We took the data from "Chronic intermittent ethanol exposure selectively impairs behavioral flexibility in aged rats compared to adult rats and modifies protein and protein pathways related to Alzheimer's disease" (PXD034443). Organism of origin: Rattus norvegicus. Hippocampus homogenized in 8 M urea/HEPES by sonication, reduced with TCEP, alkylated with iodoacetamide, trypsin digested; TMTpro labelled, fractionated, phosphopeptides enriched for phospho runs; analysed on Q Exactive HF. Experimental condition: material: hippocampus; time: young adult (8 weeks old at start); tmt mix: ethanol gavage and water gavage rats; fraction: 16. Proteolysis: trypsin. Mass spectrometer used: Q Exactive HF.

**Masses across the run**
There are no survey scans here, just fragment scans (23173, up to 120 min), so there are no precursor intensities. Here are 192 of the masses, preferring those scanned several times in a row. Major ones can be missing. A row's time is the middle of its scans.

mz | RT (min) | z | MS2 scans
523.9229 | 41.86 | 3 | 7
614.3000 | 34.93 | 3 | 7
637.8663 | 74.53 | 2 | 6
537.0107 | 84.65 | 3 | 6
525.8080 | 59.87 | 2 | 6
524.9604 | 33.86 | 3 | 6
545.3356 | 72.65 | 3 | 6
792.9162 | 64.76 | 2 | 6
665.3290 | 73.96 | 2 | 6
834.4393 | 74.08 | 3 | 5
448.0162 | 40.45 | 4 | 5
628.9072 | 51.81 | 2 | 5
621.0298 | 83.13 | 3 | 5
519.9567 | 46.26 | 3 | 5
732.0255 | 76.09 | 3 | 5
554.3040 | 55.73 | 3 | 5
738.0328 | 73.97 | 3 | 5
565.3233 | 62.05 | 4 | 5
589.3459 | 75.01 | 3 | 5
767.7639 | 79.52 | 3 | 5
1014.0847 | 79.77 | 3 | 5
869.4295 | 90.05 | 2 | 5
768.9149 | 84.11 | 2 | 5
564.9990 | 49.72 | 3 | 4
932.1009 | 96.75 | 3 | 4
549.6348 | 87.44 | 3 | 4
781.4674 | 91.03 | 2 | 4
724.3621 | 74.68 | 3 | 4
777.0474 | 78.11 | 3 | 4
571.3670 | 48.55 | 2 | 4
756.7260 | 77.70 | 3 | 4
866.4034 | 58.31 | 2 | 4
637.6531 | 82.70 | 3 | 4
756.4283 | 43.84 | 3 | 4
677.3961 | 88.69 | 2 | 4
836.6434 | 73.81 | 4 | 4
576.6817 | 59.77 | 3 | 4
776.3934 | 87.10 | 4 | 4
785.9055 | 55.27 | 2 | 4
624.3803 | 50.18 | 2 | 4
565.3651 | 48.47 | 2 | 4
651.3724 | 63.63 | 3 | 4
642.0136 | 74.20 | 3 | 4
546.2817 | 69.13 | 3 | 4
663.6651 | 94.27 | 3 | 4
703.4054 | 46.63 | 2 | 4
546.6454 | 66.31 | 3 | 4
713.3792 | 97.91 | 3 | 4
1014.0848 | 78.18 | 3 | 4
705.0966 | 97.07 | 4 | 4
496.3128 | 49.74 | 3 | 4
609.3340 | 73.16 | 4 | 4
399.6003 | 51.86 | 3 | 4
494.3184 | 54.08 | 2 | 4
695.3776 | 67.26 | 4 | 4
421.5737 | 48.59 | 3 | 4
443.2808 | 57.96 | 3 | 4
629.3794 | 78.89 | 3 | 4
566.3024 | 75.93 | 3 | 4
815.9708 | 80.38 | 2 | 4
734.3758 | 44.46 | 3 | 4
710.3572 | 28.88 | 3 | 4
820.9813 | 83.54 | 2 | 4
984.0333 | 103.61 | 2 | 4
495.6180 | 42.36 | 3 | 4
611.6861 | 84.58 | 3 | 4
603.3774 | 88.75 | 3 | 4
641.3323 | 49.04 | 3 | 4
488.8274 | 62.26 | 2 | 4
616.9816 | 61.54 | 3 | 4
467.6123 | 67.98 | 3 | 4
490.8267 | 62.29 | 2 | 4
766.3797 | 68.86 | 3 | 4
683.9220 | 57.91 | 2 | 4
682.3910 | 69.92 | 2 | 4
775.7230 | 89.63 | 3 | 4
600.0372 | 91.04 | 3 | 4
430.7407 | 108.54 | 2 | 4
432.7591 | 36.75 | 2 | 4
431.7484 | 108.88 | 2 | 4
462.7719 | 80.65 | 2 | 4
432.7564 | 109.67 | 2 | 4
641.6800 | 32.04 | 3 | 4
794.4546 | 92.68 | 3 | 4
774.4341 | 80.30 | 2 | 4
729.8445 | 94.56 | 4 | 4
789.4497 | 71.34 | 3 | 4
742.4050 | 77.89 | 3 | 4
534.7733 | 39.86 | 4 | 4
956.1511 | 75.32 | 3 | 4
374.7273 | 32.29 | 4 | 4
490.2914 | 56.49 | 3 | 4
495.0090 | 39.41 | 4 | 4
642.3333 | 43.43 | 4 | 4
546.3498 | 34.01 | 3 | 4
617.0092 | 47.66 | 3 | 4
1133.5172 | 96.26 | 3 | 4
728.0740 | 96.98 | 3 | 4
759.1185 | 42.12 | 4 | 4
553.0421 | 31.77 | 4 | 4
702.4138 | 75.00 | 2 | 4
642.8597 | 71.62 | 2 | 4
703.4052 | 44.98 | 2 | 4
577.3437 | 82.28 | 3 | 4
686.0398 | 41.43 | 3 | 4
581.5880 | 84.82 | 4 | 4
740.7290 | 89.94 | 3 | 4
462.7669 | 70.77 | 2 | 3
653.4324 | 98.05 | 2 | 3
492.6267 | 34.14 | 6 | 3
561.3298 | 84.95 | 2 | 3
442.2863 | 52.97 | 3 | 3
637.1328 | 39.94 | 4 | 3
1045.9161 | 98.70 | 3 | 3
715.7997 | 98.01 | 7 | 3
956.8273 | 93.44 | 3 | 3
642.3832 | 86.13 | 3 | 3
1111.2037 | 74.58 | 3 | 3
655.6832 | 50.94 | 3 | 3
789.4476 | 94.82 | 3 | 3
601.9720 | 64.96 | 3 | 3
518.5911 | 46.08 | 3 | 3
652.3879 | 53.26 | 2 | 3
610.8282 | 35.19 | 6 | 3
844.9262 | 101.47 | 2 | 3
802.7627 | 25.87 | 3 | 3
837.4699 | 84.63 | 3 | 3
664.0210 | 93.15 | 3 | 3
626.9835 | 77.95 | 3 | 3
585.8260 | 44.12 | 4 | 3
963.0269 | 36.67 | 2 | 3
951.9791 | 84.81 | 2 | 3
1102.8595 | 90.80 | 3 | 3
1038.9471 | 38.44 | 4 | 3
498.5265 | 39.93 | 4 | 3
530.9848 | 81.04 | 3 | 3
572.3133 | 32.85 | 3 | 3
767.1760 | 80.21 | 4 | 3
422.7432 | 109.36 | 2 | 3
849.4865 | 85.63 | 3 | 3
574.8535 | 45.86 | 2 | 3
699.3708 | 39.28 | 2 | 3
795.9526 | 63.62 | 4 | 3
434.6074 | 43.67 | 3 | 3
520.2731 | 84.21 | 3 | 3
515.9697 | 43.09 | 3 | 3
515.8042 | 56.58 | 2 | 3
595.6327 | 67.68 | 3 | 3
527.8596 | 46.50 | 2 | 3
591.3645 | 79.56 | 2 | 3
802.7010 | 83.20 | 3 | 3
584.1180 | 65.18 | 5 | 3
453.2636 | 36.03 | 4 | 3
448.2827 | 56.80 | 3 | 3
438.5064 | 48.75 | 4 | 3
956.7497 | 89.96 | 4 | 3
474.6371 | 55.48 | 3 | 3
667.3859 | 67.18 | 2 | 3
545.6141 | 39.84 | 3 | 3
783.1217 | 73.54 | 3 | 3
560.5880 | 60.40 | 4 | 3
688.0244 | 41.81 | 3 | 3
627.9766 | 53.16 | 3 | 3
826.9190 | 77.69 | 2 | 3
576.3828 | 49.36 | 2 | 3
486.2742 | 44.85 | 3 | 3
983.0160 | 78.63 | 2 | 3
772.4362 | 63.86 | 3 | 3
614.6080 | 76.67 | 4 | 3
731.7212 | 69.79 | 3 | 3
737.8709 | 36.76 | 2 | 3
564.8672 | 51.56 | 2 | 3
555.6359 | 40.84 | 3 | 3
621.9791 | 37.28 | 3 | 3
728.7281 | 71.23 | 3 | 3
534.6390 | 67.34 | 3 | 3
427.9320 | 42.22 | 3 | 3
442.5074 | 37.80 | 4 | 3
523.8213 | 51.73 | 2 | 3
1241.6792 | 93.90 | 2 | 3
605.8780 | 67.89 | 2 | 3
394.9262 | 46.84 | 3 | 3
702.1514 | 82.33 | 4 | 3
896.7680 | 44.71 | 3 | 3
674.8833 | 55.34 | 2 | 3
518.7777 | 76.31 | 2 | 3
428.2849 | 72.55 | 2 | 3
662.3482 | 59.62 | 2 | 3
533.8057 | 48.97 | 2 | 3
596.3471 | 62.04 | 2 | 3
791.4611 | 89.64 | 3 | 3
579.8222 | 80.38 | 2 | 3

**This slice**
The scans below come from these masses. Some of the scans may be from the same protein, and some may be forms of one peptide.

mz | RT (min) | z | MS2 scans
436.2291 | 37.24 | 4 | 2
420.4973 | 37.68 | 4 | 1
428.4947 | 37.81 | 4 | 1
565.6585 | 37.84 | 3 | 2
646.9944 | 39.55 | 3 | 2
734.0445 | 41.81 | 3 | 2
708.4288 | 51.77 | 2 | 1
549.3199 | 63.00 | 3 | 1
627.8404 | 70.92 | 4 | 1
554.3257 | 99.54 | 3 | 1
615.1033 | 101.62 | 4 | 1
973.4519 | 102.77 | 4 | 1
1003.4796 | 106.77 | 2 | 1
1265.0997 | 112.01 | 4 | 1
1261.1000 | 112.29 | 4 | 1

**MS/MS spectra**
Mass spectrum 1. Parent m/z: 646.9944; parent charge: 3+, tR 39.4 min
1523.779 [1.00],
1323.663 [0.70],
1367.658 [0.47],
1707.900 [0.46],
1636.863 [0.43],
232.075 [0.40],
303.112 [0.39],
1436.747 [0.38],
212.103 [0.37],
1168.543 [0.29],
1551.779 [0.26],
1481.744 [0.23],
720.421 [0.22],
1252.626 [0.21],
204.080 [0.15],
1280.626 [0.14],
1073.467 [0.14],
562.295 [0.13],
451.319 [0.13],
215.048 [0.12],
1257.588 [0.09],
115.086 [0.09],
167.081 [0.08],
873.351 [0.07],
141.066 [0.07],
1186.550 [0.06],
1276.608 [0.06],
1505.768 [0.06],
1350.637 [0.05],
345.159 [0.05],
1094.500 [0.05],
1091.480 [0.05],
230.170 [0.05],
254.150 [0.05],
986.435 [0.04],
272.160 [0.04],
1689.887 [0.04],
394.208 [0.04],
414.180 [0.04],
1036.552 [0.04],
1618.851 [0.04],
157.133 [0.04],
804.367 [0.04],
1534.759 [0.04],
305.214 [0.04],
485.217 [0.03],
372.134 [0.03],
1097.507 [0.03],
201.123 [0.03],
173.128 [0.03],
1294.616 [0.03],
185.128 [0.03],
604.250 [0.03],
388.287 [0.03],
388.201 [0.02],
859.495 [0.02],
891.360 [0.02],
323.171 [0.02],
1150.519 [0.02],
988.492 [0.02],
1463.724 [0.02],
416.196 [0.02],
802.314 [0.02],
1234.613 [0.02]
Best candidate: AC[Carbamidomethyl]ALSIAESC[Carbamidomethyl]RPGDK[TMTpro]
Match confidence: almost certain
Peak identities: y11 1523.779; y9 1323.663; y13 1707.900; y12 1636.863; b2 232.075; b3 303.112; y10 1436.747; y4 720.421; y8 1252.626; a2 204.080; y7++ 562.295; y1 451.319; y11-H2O 1505.768; int C[Carbamidomethyl]AL 345.159; int ALS-H2O 254.150; int ALS 272.160; y13-H2O 1689.887; y6 1036.552; y12-H2O 1618.851; int AL-CO 157.133; tag ion 305.214; b5-H2O 485.217; int LS 201.123; int LS-CO 173.128; int AL 185.128; a4 388.201; y5-NH3 859.495; b4 416.196; y8-H2O 1234.613

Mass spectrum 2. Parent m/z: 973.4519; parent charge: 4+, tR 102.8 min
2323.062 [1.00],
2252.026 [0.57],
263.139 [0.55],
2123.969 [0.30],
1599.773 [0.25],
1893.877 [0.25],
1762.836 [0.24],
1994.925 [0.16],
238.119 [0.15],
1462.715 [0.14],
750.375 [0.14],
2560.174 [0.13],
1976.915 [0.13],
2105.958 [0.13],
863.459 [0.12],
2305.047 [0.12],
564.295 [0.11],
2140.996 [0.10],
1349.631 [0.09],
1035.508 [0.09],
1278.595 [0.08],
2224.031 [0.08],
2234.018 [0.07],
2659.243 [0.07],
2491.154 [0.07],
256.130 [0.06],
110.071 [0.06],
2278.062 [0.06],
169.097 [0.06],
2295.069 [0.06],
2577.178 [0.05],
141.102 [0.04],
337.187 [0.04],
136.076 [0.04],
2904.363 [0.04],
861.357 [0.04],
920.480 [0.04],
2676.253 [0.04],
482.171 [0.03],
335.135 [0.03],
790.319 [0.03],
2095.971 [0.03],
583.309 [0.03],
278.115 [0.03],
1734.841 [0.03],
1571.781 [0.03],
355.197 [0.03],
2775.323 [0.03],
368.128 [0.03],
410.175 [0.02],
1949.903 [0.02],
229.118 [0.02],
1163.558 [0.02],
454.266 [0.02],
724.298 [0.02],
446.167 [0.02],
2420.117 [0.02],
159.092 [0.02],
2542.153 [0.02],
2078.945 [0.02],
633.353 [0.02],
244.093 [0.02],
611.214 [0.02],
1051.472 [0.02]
Best candidate: [TMTpro]-GSDWLGDQDAIHYMTEQAPASVVELENYGM[Oxidation]PF
Match confidence: almost certain
Peak identities: b18 2323.062; b17 2252.026; y2 263.139; b16 2123.969; b12 1599.773; b14 1893.877; b13 1762.836; b15 1994.925; int PAS-H2O 238.119; b11 1462.715; b4 750.375; b21-H2O 2560.174; b15-H2O 1976.915; b16-H2O 2105.958; b5 863.459; b18-H2O 2305.047; b3 564.295; b10 1349.631; b7 1035.508; b9 1278.595; a17 2224.031; b17-H2O 2234.018; b22-H2O 2659.243; b20 2491.154; int PAS 256.130; immonium H 110.071; int AP 169.097; a18 2295.069; int AP-CO 141.102; immonium Y 136.076; b6 920.480; int NYGM[Oxidation] 482.171; int NYG 335.135; a16 2095.971; int PASVVE 583.309; int NY 278.115; a13 1734.841; a12 1571.781; int PASV 355.197; int YGM[Oxidation] 368.128; y3 410.175; int VE 229.118; b8 1163.558; int PASVV 454.266; b19 2420.117; immonium W 159.092; y22 2542.153; int DQ 244.093; y9-CH4SO 1051.472

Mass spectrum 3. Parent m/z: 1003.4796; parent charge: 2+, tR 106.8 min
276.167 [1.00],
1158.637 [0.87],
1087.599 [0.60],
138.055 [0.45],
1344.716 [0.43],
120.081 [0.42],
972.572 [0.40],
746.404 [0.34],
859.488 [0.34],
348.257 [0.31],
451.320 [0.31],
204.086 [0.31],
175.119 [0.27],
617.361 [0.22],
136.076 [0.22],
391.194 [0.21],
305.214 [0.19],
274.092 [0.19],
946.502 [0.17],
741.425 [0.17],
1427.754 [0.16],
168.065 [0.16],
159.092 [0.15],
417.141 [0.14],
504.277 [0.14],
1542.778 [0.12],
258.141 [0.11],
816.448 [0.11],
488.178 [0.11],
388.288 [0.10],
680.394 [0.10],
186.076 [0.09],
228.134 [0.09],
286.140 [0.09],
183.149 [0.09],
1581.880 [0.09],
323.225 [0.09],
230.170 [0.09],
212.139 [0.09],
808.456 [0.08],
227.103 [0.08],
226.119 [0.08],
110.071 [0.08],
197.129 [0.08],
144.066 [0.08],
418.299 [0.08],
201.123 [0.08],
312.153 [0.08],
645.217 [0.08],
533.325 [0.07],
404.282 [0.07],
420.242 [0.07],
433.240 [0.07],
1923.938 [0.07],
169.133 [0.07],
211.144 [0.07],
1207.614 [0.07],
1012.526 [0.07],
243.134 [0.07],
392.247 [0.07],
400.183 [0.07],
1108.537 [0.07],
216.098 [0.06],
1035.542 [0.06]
Best candidate: DGLNDM[Oxidation]WADLLELIDTR
Match confidence: almost certain
Peak identities: y2 276.167; y10 1158.637; y9 1087.599; y11 1344.716; y8 972.572; y6 746.404; y7 859.488; y1 175.119; y5 617.361; y3 391.194; y12-CH4SO 1427.754; immonium W 159.092; y4 504.277; y13-CH4SO 1542.778; int LN 228.134; b3 286.140; b6-NH3 645.217; int LE 243.134; b4 400.183

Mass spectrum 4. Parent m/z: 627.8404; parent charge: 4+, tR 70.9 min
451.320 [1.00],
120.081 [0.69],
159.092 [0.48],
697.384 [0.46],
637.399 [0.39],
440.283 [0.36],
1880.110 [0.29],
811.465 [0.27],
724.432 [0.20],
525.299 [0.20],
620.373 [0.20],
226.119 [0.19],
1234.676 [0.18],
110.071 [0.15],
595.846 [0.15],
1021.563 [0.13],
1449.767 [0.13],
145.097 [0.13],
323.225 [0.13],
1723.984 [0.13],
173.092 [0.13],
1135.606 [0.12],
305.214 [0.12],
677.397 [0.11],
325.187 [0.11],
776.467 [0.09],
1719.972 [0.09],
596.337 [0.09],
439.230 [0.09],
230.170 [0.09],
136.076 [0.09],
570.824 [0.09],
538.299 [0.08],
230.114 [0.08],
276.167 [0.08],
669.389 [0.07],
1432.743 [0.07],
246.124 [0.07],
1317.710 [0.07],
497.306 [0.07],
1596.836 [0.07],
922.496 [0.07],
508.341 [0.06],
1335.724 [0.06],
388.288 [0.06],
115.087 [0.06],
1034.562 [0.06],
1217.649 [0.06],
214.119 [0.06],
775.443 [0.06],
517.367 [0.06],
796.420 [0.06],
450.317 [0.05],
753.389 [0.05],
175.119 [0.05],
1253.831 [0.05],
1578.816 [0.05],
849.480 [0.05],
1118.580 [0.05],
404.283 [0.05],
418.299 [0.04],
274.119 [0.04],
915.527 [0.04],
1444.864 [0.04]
Best candidate: [TMTpro]-TAGYPQVNVTNFTSSWK[TMTpro]
Match confidence: almost certain
Peak identities: y1 451.320; immonium F 120.081; immonium W 159.092; b4 697.384; y2 637.399; y4 811.465; y3 724.432; y2-NH3 620.373; int PQ 226.119; b9 1234.676; b7 1021.563; b11 1449.767; b8 1135.606; tag ion 305.214; int PQV 325.187; int PQVN 439.230; immonium Y 136.076; int PQVNV 538.299; a4 669.389; b11-NH3 1432.743; int SW-CO 246.124; b10-H2O 1317.710; b12 1596.836; b6 922.496; b10 1335.724; b9-NH3 1217.649; int VN 214.119; b12-H2O 1578.816; b8-NH3 1118.580; int SW 274.119

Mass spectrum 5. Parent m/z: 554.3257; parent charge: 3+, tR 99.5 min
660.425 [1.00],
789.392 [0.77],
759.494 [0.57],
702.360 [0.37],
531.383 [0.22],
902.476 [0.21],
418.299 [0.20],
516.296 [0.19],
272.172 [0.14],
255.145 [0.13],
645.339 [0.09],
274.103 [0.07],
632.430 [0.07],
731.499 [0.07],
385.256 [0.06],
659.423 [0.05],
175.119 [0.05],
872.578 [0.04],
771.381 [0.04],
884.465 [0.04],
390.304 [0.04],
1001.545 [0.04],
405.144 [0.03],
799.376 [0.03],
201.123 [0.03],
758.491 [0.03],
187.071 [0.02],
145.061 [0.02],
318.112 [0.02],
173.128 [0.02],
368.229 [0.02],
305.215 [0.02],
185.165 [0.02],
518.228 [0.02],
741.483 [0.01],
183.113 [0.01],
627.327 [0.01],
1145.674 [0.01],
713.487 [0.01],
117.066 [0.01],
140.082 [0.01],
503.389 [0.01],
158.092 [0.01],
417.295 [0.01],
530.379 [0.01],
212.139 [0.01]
Best candidate: [TMTpro]-LLEVLSGEMLPR
Match confidence: almost certain
Peak identities: b3 660.425; y7 789.392; b4 759.494; y6 702.360; b2 531.383; y8 902.476; b1 418.299; y4 516.296; y2 272.172; y2-NH3 255.145; y5 645.339; int SGE 274.103; a3 632.430; a4 731.499; y3 385.256; y1 175.119; b5 872.578; y7-H2O 771.381; y8-H2O 884.465; a1 390.304; y9 1001.545; int SGEM 405.144; int LS 201.123; int GE 187.071; int SG 145.061; int GEM 318.112; int LS-CO 173.128; y3-NH3 368.229; tag ion 305.215; b4-H2O 741.483; int LS-H2O 183.113; y5-H2O 627.327; b8 1145.674; int SG-CO 117.066; a2 503.389; y1-NH3 158.092

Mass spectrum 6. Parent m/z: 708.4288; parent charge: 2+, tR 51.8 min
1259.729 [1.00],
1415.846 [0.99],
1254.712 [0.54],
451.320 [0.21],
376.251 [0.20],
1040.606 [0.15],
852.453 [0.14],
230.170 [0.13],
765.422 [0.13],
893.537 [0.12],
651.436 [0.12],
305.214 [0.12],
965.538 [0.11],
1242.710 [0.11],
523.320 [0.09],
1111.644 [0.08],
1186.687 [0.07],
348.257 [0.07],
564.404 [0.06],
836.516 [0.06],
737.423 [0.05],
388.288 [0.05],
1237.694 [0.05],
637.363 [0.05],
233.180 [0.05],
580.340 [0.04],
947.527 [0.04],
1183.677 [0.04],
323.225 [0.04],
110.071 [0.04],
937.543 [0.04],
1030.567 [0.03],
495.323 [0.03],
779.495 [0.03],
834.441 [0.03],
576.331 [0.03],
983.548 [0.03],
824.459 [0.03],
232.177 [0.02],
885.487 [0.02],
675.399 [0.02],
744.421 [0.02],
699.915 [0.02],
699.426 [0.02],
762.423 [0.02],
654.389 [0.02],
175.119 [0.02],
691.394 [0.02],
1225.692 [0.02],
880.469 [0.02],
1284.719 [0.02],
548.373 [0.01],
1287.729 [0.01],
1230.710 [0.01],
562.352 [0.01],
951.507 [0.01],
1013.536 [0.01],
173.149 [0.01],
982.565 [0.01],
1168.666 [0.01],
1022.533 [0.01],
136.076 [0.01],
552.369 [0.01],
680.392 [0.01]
Best candidate: [TMTpro]-AFGGQSLK[TMTpro]
Match confidence: almost certain
Peak identities: p 1415.846; y1 451.320; b1 376.251; y7 1040.606; b6 852.453; b5 765.422; y6 893.537; y3 651.436; tag ion 305.214; b7 965.538; b2 523.320; a1 348.257; y2 564.404; y5 836.516; a5 737.423; b4 637.363; b3 580.340; b7-H2O 947.527; a7 937.543; a2 495.323; y4 779.495; b6-H2O 834.441; a6 824.459; p-NH3++ 699.915; p-H2O++ 699.426

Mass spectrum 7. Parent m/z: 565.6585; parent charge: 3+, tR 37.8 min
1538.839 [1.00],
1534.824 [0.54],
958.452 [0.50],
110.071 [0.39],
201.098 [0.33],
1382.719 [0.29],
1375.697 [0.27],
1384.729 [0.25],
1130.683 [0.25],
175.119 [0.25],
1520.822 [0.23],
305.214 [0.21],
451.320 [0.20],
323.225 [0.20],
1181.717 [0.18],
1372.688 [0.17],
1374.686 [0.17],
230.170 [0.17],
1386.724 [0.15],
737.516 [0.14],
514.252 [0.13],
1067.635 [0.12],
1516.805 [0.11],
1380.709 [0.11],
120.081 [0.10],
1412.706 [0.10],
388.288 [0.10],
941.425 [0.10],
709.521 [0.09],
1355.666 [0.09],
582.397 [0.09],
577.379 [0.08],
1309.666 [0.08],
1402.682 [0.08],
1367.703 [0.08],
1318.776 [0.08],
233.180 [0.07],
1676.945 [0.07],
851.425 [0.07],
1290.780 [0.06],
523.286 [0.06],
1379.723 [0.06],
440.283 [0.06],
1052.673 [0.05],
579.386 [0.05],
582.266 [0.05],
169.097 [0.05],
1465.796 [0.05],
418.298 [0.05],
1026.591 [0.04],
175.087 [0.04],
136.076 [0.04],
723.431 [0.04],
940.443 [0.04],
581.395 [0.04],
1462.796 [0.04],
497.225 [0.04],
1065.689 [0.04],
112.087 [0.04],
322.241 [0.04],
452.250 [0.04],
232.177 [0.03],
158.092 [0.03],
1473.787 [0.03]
Best candidate: [TMTpro]-K[TMTpro]PFAEHW[Oxidation]R
Match confidence: highly likely
Peak identities: y7 958.452; immonium H 110.071; y1 175.119; tag ion 305.214; b5 1181.717; b1 737.516; y3 514.252; immonium F 120.081; y7-NH3 941.425; a1 709.521; b6 1318.776; a6 1290.780; b4 1052.673; int PFAEH 582.266; y7-H2O 940.443; y3-NH3 497.225; immonium R-NH3 112.087; y1-NH3 158.092

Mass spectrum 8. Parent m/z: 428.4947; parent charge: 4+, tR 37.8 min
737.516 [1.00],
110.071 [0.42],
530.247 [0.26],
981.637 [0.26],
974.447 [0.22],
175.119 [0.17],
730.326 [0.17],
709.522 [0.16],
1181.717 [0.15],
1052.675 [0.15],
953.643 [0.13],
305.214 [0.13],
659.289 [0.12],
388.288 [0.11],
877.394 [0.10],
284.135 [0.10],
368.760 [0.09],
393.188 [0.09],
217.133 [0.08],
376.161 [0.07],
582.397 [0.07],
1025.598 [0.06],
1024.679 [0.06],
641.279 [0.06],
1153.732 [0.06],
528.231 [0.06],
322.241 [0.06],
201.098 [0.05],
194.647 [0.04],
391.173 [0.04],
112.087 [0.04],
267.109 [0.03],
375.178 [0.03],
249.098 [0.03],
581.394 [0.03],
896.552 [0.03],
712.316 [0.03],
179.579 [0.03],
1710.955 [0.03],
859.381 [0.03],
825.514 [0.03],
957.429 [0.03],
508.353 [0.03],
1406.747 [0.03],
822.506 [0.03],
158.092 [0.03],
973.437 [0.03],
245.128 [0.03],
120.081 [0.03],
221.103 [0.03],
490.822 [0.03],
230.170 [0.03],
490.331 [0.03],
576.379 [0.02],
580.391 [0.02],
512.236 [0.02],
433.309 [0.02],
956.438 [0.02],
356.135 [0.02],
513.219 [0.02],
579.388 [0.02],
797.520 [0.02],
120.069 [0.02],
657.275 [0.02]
Compared with scan 7, the neutral mass is about 16.00 Da heavier. The peaks in common include that scan's b1, b4, b5 and y1. Shifted by that mass: scan 7's y3 to 530.247, y7 to 974.447.
Best candidate: [TMTpro]-K[TMTpro]PFAEHW[Dioxidation]R
Match confidence: highly likely
Peak identities: b1 737.516; immonium H 110.071; y3 530.247; b3 981.637; y7 974.447; y1 175.119; y5 730.326; a1 709.522; b5 1181.717; b4 1052.675; a3 953.643; tag ion 305.214; y4 659.289; y6 877.394; y2 393.188; int PF-CO 217.133; y2-NH3 376.161; a4 1024.679; y4-H2O 641.279; immonium R-NH3 112.087; int EH 267.109; y2-H2O 375.178; int EH-H2O 249.098; y5-H2O 712.316; p 1710.955; y6-H2O 859.381; y7-NH3 957.429; y1-NH3 158.092; int PF 245.128; immonium F 120.081; y3-H2O 512.236; y7-H2O 956.438; int HW[Dioxidation] 356.135; y3-NH3 513.219

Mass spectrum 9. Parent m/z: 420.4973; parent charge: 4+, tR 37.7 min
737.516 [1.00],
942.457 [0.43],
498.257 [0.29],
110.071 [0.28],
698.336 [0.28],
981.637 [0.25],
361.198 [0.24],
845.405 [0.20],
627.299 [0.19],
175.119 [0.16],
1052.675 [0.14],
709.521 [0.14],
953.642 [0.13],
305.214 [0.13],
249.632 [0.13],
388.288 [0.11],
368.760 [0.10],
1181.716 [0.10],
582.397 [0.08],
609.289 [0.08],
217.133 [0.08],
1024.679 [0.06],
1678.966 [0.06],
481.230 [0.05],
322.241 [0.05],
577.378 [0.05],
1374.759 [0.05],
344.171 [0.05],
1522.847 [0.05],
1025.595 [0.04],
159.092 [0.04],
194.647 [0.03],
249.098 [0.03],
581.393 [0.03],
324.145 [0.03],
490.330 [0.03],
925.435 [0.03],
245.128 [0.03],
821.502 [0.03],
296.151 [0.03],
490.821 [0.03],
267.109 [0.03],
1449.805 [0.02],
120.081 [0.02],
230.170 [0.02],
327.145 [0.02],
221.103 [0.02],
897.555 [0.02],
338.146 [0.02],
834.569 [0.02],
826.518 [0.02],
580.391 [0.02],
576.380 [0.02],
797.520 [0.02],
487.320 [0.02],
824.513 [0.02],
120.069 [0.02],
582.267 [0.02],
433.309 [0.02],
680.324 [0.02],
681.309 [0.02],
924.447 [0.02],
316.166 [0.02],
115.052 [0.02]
Relative to scan 7, the neutral mass is about 15.99 Da lighter. Shared peaks include that scan's b1, b4, b5 and y1. Shifted by that mass: scan 7's y3 to 498.257, y7 to 942.457.
Best candidate: [TMTpro]-K[TMTpro]PFAEHWR
Match confidence: almost certain
Peak identities: b1 737.516; y7 942.457; y3 498.257; immonium H 110.071; y5 698.336; b3 981.637; y2 361.198; y6 845.405; y4 627.299; y1 175.119; b4 1052.675; a1 709.521; a3 953.642; tag ion 305.214; y3++ 249.632; b5 1181.716; y4-H2O 609.289; int PF-CO 217.133; a4 1024.679; p 1678.966; y3-NH3 481.230; y2-NH3 344.171; immonium W 159.092; int EH-H2O 249.098; int HW 324.145; y7-NH3 925.435; int PF 245.128; int HW-CO 296.151; int EH 267.109; immonium F 120.081; int AEH 338.146; b2 834.569; int PFAEH 582.267; y5-H2O 680.324; y5-NH3 681.309; y7-H2O 924.447; int PFA 316.166

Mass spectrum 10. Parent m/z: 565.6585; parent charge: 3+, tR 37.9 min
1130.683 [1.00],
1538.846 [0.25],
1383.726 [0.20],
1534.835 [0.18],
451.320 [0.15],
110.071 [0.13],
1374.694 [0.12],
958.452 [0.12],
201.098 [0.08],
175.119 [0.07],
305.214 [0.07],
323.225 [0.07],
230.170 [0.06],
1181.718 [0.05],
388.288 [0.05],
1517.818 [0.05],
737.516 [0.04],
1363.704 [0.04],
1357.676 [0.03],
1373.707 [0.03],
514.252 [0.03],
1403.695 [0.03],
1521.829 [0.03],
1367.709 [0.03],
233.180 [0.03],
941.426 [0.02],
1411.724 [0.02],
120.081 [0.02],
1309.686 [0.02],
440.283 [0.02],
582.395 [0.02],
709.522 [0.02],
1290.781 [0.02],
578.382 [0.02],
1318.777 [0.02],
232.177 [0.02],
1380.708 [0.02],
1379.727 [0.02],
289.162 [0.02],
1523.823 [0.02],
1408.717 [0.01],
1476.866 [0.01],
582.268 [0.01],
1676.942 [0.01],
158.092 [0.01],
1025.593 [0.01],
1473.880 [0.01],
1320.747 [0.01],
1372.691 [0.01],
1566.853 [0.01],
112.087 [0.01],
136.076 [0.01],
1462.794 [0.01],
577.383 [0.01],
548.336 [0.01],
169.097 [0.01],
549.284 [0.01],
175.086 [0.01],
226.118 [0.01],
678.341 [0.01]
Best candidate: [TMTpro]-K[TMTpro]PFAEHW[Oxidation]R
Match confidence: about even
Peak identities: immonium H 110.071; y7 958.452; y1 175.119; tag ion 305.214; b5 1181.718; b1 737.516; y3 514.252; y7-NH3 941.426; immonium F 120.081; a1 709.522; a6 1290.781; b6 1318.777; y1-NH3 158.092; immonium R-NH3 112.087

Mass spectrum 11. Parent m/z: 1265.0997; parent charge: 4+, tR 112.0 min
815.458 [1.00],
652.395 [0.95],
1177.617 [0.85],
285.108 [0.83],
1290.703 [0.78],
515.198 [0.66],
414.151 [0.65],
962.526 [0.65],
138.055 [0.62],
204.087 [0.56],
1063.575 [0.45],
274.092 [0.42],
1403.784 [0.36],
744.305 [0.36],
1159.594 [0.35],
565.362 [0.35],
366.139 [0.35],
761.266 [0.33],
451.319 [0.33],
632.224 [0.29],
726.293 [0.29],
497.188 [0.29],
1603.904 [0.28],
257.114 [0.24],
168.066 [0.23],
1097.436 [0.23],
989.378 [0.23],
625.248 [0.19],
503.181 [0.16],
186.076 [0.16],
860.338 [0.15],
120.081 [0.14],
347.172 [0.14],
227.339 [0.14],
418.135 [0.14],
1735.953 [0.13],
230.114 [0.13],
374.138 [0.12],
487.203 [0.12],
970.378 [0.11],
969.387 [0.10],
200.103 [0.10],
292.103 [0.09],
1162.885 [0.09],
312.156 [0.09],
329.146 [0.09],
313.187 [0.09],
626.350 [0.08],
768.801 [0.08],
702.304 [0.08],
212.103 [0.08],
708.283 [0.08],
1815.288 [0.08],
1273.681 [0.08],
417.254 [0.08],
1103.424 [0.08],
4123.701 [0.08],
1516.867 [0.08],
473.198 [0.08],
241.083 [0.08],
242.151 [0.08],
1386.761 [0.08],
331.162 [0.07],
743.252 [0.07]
Best candidate: [Acetyl]-P[Oxidation]EETQTQDQPM[Oxidation]EEEEVETFAFQAEIAQLMSLIINTFYSNK[TMTpro]
Match confidence: about even
Also possible: [Acetyl]-P[Oxidation]EETQTQDQPMEEEEVETFAFQAEIAQLM[Oxidation]SLIINTFYSNK[TMTpro] - less likely
These differ only in where the modification sits.
Peak identities (first sequence): y4 815.458; y3 652.395; y7 1177.617; b2 285.108; y8 1290.703; b4 515.198; b3 414.151; y5 962.526; y6 1063.575; y9 1403.784; b6 744.305; y2 565.362; int PM[Oxidation]EEEE 761.266; y1 451.319; int PM[Oxidation]EEE 632.224; b6-H2O 726.293; b4-H2O 497.188; y11 1603.904; a2 257.114; b9-H2O 1097.436; b5-H2O 625.248; int PM[Oxidation]EE 503.181; immonium F 120.081; int AFQ 347.172; int TQ 230.114; int PM[Oxidation]E 374.138; a4 487.203; b8-H2O 969.387; int QA 200.103; int QAE 329.146; int IAQ 313.187; int TQ-H2O 212.103; y8-NH3 1273.681; y10 1516.867; int QTQD 473.198; int QL 242.151; y9-NH3 1386.761; int TQT 331.162

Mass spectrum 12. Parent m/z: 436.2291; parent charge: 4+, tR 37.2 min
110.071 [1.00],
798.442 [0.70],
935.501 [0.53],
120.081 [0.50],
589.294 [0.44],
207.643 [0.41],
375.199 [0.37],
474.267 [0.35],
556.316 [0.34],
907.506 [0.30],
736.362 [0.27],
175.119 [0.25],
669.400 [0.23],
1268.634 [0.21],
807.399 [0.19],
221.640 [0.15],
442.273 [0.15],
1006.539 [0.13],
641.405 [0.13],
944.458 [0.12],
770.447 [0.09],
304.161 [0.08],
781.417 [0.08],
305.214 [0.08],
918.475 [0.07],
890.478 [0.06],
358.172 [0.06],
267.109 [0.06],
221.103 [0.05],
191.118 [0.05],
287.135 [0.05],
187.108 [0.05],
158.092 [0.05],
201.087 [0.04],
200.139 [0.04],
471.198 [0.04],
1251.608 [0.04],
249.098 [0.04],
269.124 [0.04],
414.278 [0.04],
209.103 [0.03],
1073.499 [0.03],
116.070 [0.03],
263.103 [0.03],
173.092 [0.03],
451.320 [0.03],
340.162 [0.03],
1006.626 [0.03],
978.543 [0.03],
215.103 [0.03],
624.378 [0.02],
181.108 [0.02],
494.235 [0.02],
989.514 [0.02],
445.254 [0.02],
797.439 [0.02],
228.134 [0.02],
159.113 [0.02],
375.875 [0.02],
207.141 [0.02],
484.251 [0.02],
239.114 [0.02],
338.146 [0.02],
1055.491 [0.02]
Best candidate: [TMTpro]-HNLEHAFDVAER
Match confidence: almost certain
Peak identities: immonium H 110.071; b4 798.442; b5 935.501; immonium F 120.081; y5 589.294; y3 375.199; y4 474.267; b2 556.316; a5 907.506; y6 736.362; y1 175.119; b3 669.400; b8 1268.634; y7 807.399; b1++ 221.640; b1 442.273; b6 1006.539; a3 641.405; y8 944.458; a4 770.447; y2 304.161; b4-NH3 781.417; tag ion 305.214; b5-NH3 918.475; y3-NH3 358.172; int EH 267.109; y2-NH3 287.135; int DV-CO 187.108; y1-NH3 158.092; int AE 201.087; int NL-CO 200.139; int HAFD 471.198; b8-NH3 1251.608; int EH-H2O 249.098; a1 414.278; int HA 209.103; y9 1073.499; int FD 263.103; int AE-CO 173.092; a6 978.543; int DV 215.103; int HA-CO 181.108; int NLEH 494.235; b6-NH3 989.514; int NL 228.134; int EH-CO 239.114; int EHA 338.146; y9-H2O 1055.491

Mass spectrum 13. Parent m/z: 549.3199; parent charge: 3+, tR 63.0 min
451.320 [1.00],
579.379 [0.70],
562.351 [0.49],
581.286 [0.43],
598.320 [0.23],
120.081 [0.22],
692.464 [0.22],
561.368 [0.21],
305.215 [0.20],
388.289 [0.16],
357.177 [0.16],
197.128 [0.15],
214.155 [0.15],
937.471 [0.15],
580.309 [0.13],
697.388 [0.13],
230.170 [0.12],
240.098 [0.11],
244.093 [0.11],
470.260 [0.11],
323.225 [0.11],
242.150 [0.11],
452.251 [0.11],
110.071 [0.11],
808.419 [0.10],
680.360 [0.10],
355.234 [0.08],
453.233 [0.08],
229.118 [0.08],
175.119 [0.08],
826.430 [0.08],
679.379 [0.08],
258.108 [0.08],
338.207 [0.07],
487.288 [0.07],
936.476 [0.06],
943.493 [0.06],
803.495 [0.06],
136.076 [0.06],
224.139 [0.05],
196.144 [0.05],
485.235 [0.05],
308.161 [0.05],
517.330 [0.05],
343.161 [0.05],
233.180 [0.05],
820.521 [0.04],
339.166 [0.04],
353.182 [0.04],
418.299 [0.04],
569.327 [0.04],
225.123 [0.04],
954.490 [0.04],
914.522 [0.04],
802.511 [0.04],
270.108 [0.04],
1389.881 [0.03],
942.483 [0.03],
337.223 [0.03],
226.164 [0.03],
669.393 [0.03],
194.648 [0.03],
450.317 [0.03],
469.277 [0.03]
Best candidate: QLVEQVEQIQK[TMTpro]
Match confidence: almost certain
Peak identities: y1 451.320; y2 579.379; y2-NH3 562.351; b5 598.320; y3 692.464; y2-H2O 561.368; tag ion 305.215; int VEQ 357.177; a2 214.155; b8-NH3 937.471; b5-H2O 580.309; b6 697.388; int EQ-H2O 240.098; b4 470.260; b2 242.150; b4-H2O 452.251; b7-H2O 808.419; b6-NH3 680.360; b4-NH3 453.233; int VE 229.118; b7 826.430; b6-H2O 679.379; int EQ 258.108; b8-H2O 936.476; y4-NH3 803.495; b2-H2O 224.139; int QVEQ 485.235; y4 820.521; int VEQ-H2O 339.166; b2-NH3 225.123; b8 954.490; y4-H2O 802.511; y1++ 226.164; a6 669.393

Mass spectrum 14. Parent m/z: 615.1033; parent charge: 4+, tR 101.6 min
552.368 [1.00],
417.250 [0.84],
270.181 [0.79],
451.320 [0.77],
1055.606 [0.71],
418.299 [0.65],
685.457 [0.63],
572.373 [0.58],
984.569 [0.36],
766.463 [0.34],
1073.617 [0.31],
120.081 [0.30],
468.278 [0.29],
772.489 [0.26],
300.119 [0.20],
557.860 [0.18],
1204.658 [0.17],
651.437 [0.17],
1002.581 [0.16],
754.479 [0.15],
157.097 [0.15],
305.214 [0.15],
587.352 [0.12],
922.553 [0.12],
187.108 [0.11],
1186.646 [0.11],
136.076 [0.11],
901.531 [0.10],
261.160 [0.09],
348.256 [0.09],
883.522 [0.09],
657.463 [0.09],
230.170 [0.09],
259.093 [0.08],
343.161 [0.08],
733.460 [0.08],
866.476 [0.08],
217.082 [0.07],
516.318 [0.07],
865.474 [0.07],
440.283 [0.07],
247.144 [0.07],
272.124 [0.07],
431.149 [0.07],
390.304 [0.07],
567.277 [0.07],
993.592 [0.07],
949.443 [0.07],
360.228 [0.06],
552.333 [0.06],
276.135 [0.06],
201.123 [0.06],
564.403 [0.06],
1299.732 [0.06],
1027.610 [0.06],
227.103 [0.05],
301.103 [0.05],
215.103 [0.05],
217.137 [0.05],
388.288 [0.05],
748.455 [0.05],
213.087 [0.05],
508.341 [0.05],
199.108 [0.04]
Best candidate: [TMTpro]-LPGISETAMIFAGVDVTK[TMTpro]
Match confidence: almost certain
Peak identities: y2 552.368; y1 451.320; b8-H2O 1055.606; b1 418.299; b4 685.457; b3 572.373; b7-H2O 984.569; y4 766.463; b8 1073.617; immonium F 120.081; b5 772.489; b9 1204.658; y3 651.437; b7 1002.581; b5-H2O 754.479; int GV 157.097; tag ion 305.214; y6 922.553; int VD-CO 187.108; b9-H2O 1186.646; b6 901.531; int IF 261.160; b6-H2O 883.522; a4 657.463; int AGVD 343.161; int SE 217.082; int GVD 272.124; a1 390.304; y7 993.592; int FAG 276.135; int IS 201.123; b10-H2O 1299.732; int VD 215.103; y4-H2O 748.455

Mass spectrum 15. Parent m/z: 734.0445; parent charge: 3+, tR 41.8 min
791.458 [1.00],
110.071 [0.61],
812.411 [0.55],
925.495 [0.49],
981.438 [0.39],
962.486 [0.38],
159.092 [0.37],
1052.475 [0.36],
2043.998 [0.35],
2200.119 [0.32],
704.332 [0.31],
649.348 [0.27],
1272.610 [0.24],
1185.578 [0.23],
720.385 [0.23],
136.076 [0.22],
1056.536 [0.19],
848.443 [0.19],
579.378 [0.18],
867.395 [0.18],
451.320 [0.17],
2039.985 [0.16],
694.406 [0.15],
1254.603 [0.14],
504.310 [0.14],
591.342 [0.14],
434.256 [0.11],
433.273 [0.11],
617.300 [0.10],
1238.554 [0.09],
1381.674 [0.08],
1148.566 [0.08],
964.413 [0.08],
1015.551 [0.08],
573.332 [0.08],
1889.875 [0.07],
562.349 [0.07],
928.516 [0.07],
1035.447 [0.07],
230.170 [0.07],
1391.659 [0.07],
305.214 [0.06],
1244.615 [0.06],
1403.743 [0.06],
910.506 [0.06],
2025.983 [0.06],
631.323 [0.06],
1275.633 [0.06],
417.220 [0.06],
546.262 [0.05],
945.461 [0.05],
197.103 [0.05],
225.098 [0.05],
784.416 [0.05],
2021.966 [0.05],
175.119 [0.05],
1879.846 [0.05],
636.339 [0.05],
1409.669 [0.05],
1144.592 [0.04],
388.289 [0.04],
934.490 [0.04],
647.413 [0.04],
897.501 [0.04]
Best candidate: [TMTpro]-ESQYLMESHPDQK[TMTpro]
Match confidence: almost certain
Peak identities: y4 791.458; immonium H 110.071; b4 812.411; b5 925.495; p 2200.119; b3 649.348; b8 1272.610; b7 1185.578; immonium Y 136.076; b6 1056.536; y2 579.378; y1 451.320; y3 694.406; b8-H2O 1254.603; b1 434.256; a9 1381.674; y6 1015.551; y2-NH3 562.349; y5 928.516; b9-H2O 1391.659; tag ion 305.214; a8 1244.615; y5-H2O 910.506; y8 1275.633; int SH-CO 197.103; int SH 225.098; a4 784.416; b9 1409.669; y7 1144.592; a5 897.501

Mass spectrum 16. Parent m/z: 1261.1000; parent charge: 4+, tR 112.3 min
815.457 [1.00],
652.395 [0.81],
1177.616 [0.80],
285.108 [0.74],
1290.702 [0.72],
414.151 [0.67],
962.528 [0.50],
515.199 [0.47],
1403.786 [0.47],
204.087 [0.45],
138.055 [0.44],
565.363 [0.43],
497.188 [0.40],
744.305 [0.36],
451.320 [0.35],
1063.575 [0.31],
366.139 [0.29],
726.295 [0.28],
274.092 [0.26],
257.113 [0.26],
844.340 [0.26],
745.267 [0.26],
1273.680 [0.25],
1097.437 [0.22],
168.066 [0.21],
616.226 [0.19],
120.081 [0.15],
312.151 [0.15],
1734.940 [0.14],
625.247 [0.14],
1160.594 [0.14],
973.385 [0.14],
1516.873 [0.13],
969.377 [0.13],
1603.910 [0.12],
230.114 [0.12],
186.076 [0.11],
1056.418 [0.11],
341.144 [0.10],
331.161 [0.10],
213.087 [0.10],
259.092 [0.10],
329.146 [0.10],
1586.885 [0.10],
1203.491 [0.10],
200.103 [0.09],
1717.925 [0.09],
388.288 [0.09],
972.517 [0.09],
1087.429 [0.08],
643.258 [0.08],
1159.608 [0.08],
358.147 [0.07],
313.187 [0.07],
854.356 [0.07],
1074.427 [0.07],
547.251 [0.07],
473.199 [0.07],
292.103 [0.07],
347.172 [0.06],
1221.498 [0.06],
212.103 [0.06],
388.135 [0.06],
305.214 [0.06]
Best candidate: [Acetyl]-P[Oxidation]EETQTQDQPMEEEEVETFAFQAEIAQLMSLIINTFYSNK[TMTpro]
Match confidence: highly likely
Peak identities: y4 815.457; y3 652.395; y7 1177.616; b2 285.108; y8 1290.702; b3 414.151; y5 962.528; b4 515.199; y9 1403.786; y2 565.363; b4-H2O 497.188; b6 744.305; y1 451.320; y6 1063.575; b6-H2O 726.295; a2 257.113; int PMEEEE 745.267; y8-NH3 1273.680; b9-H2O 1097.437; int PMEEE 616.226; immonium F 120.081; y12 1734.940; b5-H2O 625.247; y7-NH3 1160.594; y10 1516.873; b8-H2O 969.377; y11 1603.910; int TQ 230.114; int DQP 341.144; int TQT 331.161; int EE 259.092; int QAE 329.146; y11-NH3 1586.885; int QA 200.103; y12-NH3 1717.925; b5 643.258; y7-H2O 1159.608; int IAQ 313.187; b7-H2O 854.356; int QTQD 473.199; int AFQ 347.172; int TQ-H2O 212.103; int EEE 388.135; tag ion 305.214

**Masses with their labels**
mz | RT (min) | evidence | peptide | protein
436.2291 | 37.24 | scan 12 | [TMTpro]-HNLEHAFDVAER | Sptb
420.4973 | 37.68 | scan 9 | [TMTpro]-K[TMTpro]PFAEHWR | Sdha
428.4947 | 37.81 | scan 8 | [TMTpro]-K[TMTpro]PFAEHW[Dioxidation]R | Sdha
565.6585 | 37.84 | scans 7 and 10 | [TMTpro]-K[TMTpro]PFAEHW[Oxidation]R | Sdha
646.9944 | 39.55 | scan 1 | AC[Carbamidomethyl]ALSIAESC[Carbamidomethyl]RPGDK[TMTpro] | Sdha
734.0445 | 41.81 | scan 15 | [TMTpro]-ESQYLMESHPDQK[TMTpro] | Sptb
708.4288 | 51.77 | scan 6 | [TMTpro]-AFGGQSLK[TMTpro] | Sdha
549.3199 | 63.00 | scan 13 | QLVEQVEQIQK[TMTpro] | Tmed9
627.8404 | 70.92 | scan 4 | [TMTpro]-TAGYPQVNVTNFTSSWK[TMTpro] | Sptb
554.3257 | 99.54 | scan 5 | [TMTpro]-LLEVLSGEMLPR | Sptb
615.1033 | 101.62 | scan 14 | [TMTpro]-LPGISETAMIFAGVDVTK[TMTpro] | Sdha
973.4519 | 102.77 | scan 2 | [TMTpro]-GSDWLGDQDAIHYMTEQAPASVVELENYGM[Oxidation]PF | Sdha
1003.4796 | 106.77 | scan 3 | DGLNDM[Oxidation]WADLLELIDTR | Sptb
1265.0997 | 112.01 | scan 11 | [Acetyl]-P[Oxidation]EETQTQDQPM[Oxidation]EEEEVETFAFQAEIAQLMSLIINTFYSNK[TMTpro] (site uncertain) | Hsp90aa1
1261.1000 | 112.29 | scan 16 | [Acetyl]-P[Oxidation]EETQTQDQPMEEEEVETFAFQAEIAQLMSLIINTFYSNK[TMTpro] | Hsp90aa1

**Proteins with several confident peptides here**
- Scans 1, 2, 6, 7, 8, 9 and 14: 5 peptides of Succinate dehydrogenase [ubiquinone] flavoprotein subunit, mitochondrial (Sdha, Q920L2). These scans cover residues 121-152, 164-171, 372-389, 458-472 and 608-615 of its 656 residues. Scan 10 may belong here too.
- Scans 3, 4, 5, 12 and 15: 5 peptides of Spectrin beta chain (Sptb, A0A8I6AWM3). These scans cover residues 91-102, 187-203, 232-243, 1017-1029 and 1773-1789 of its 2329 residues.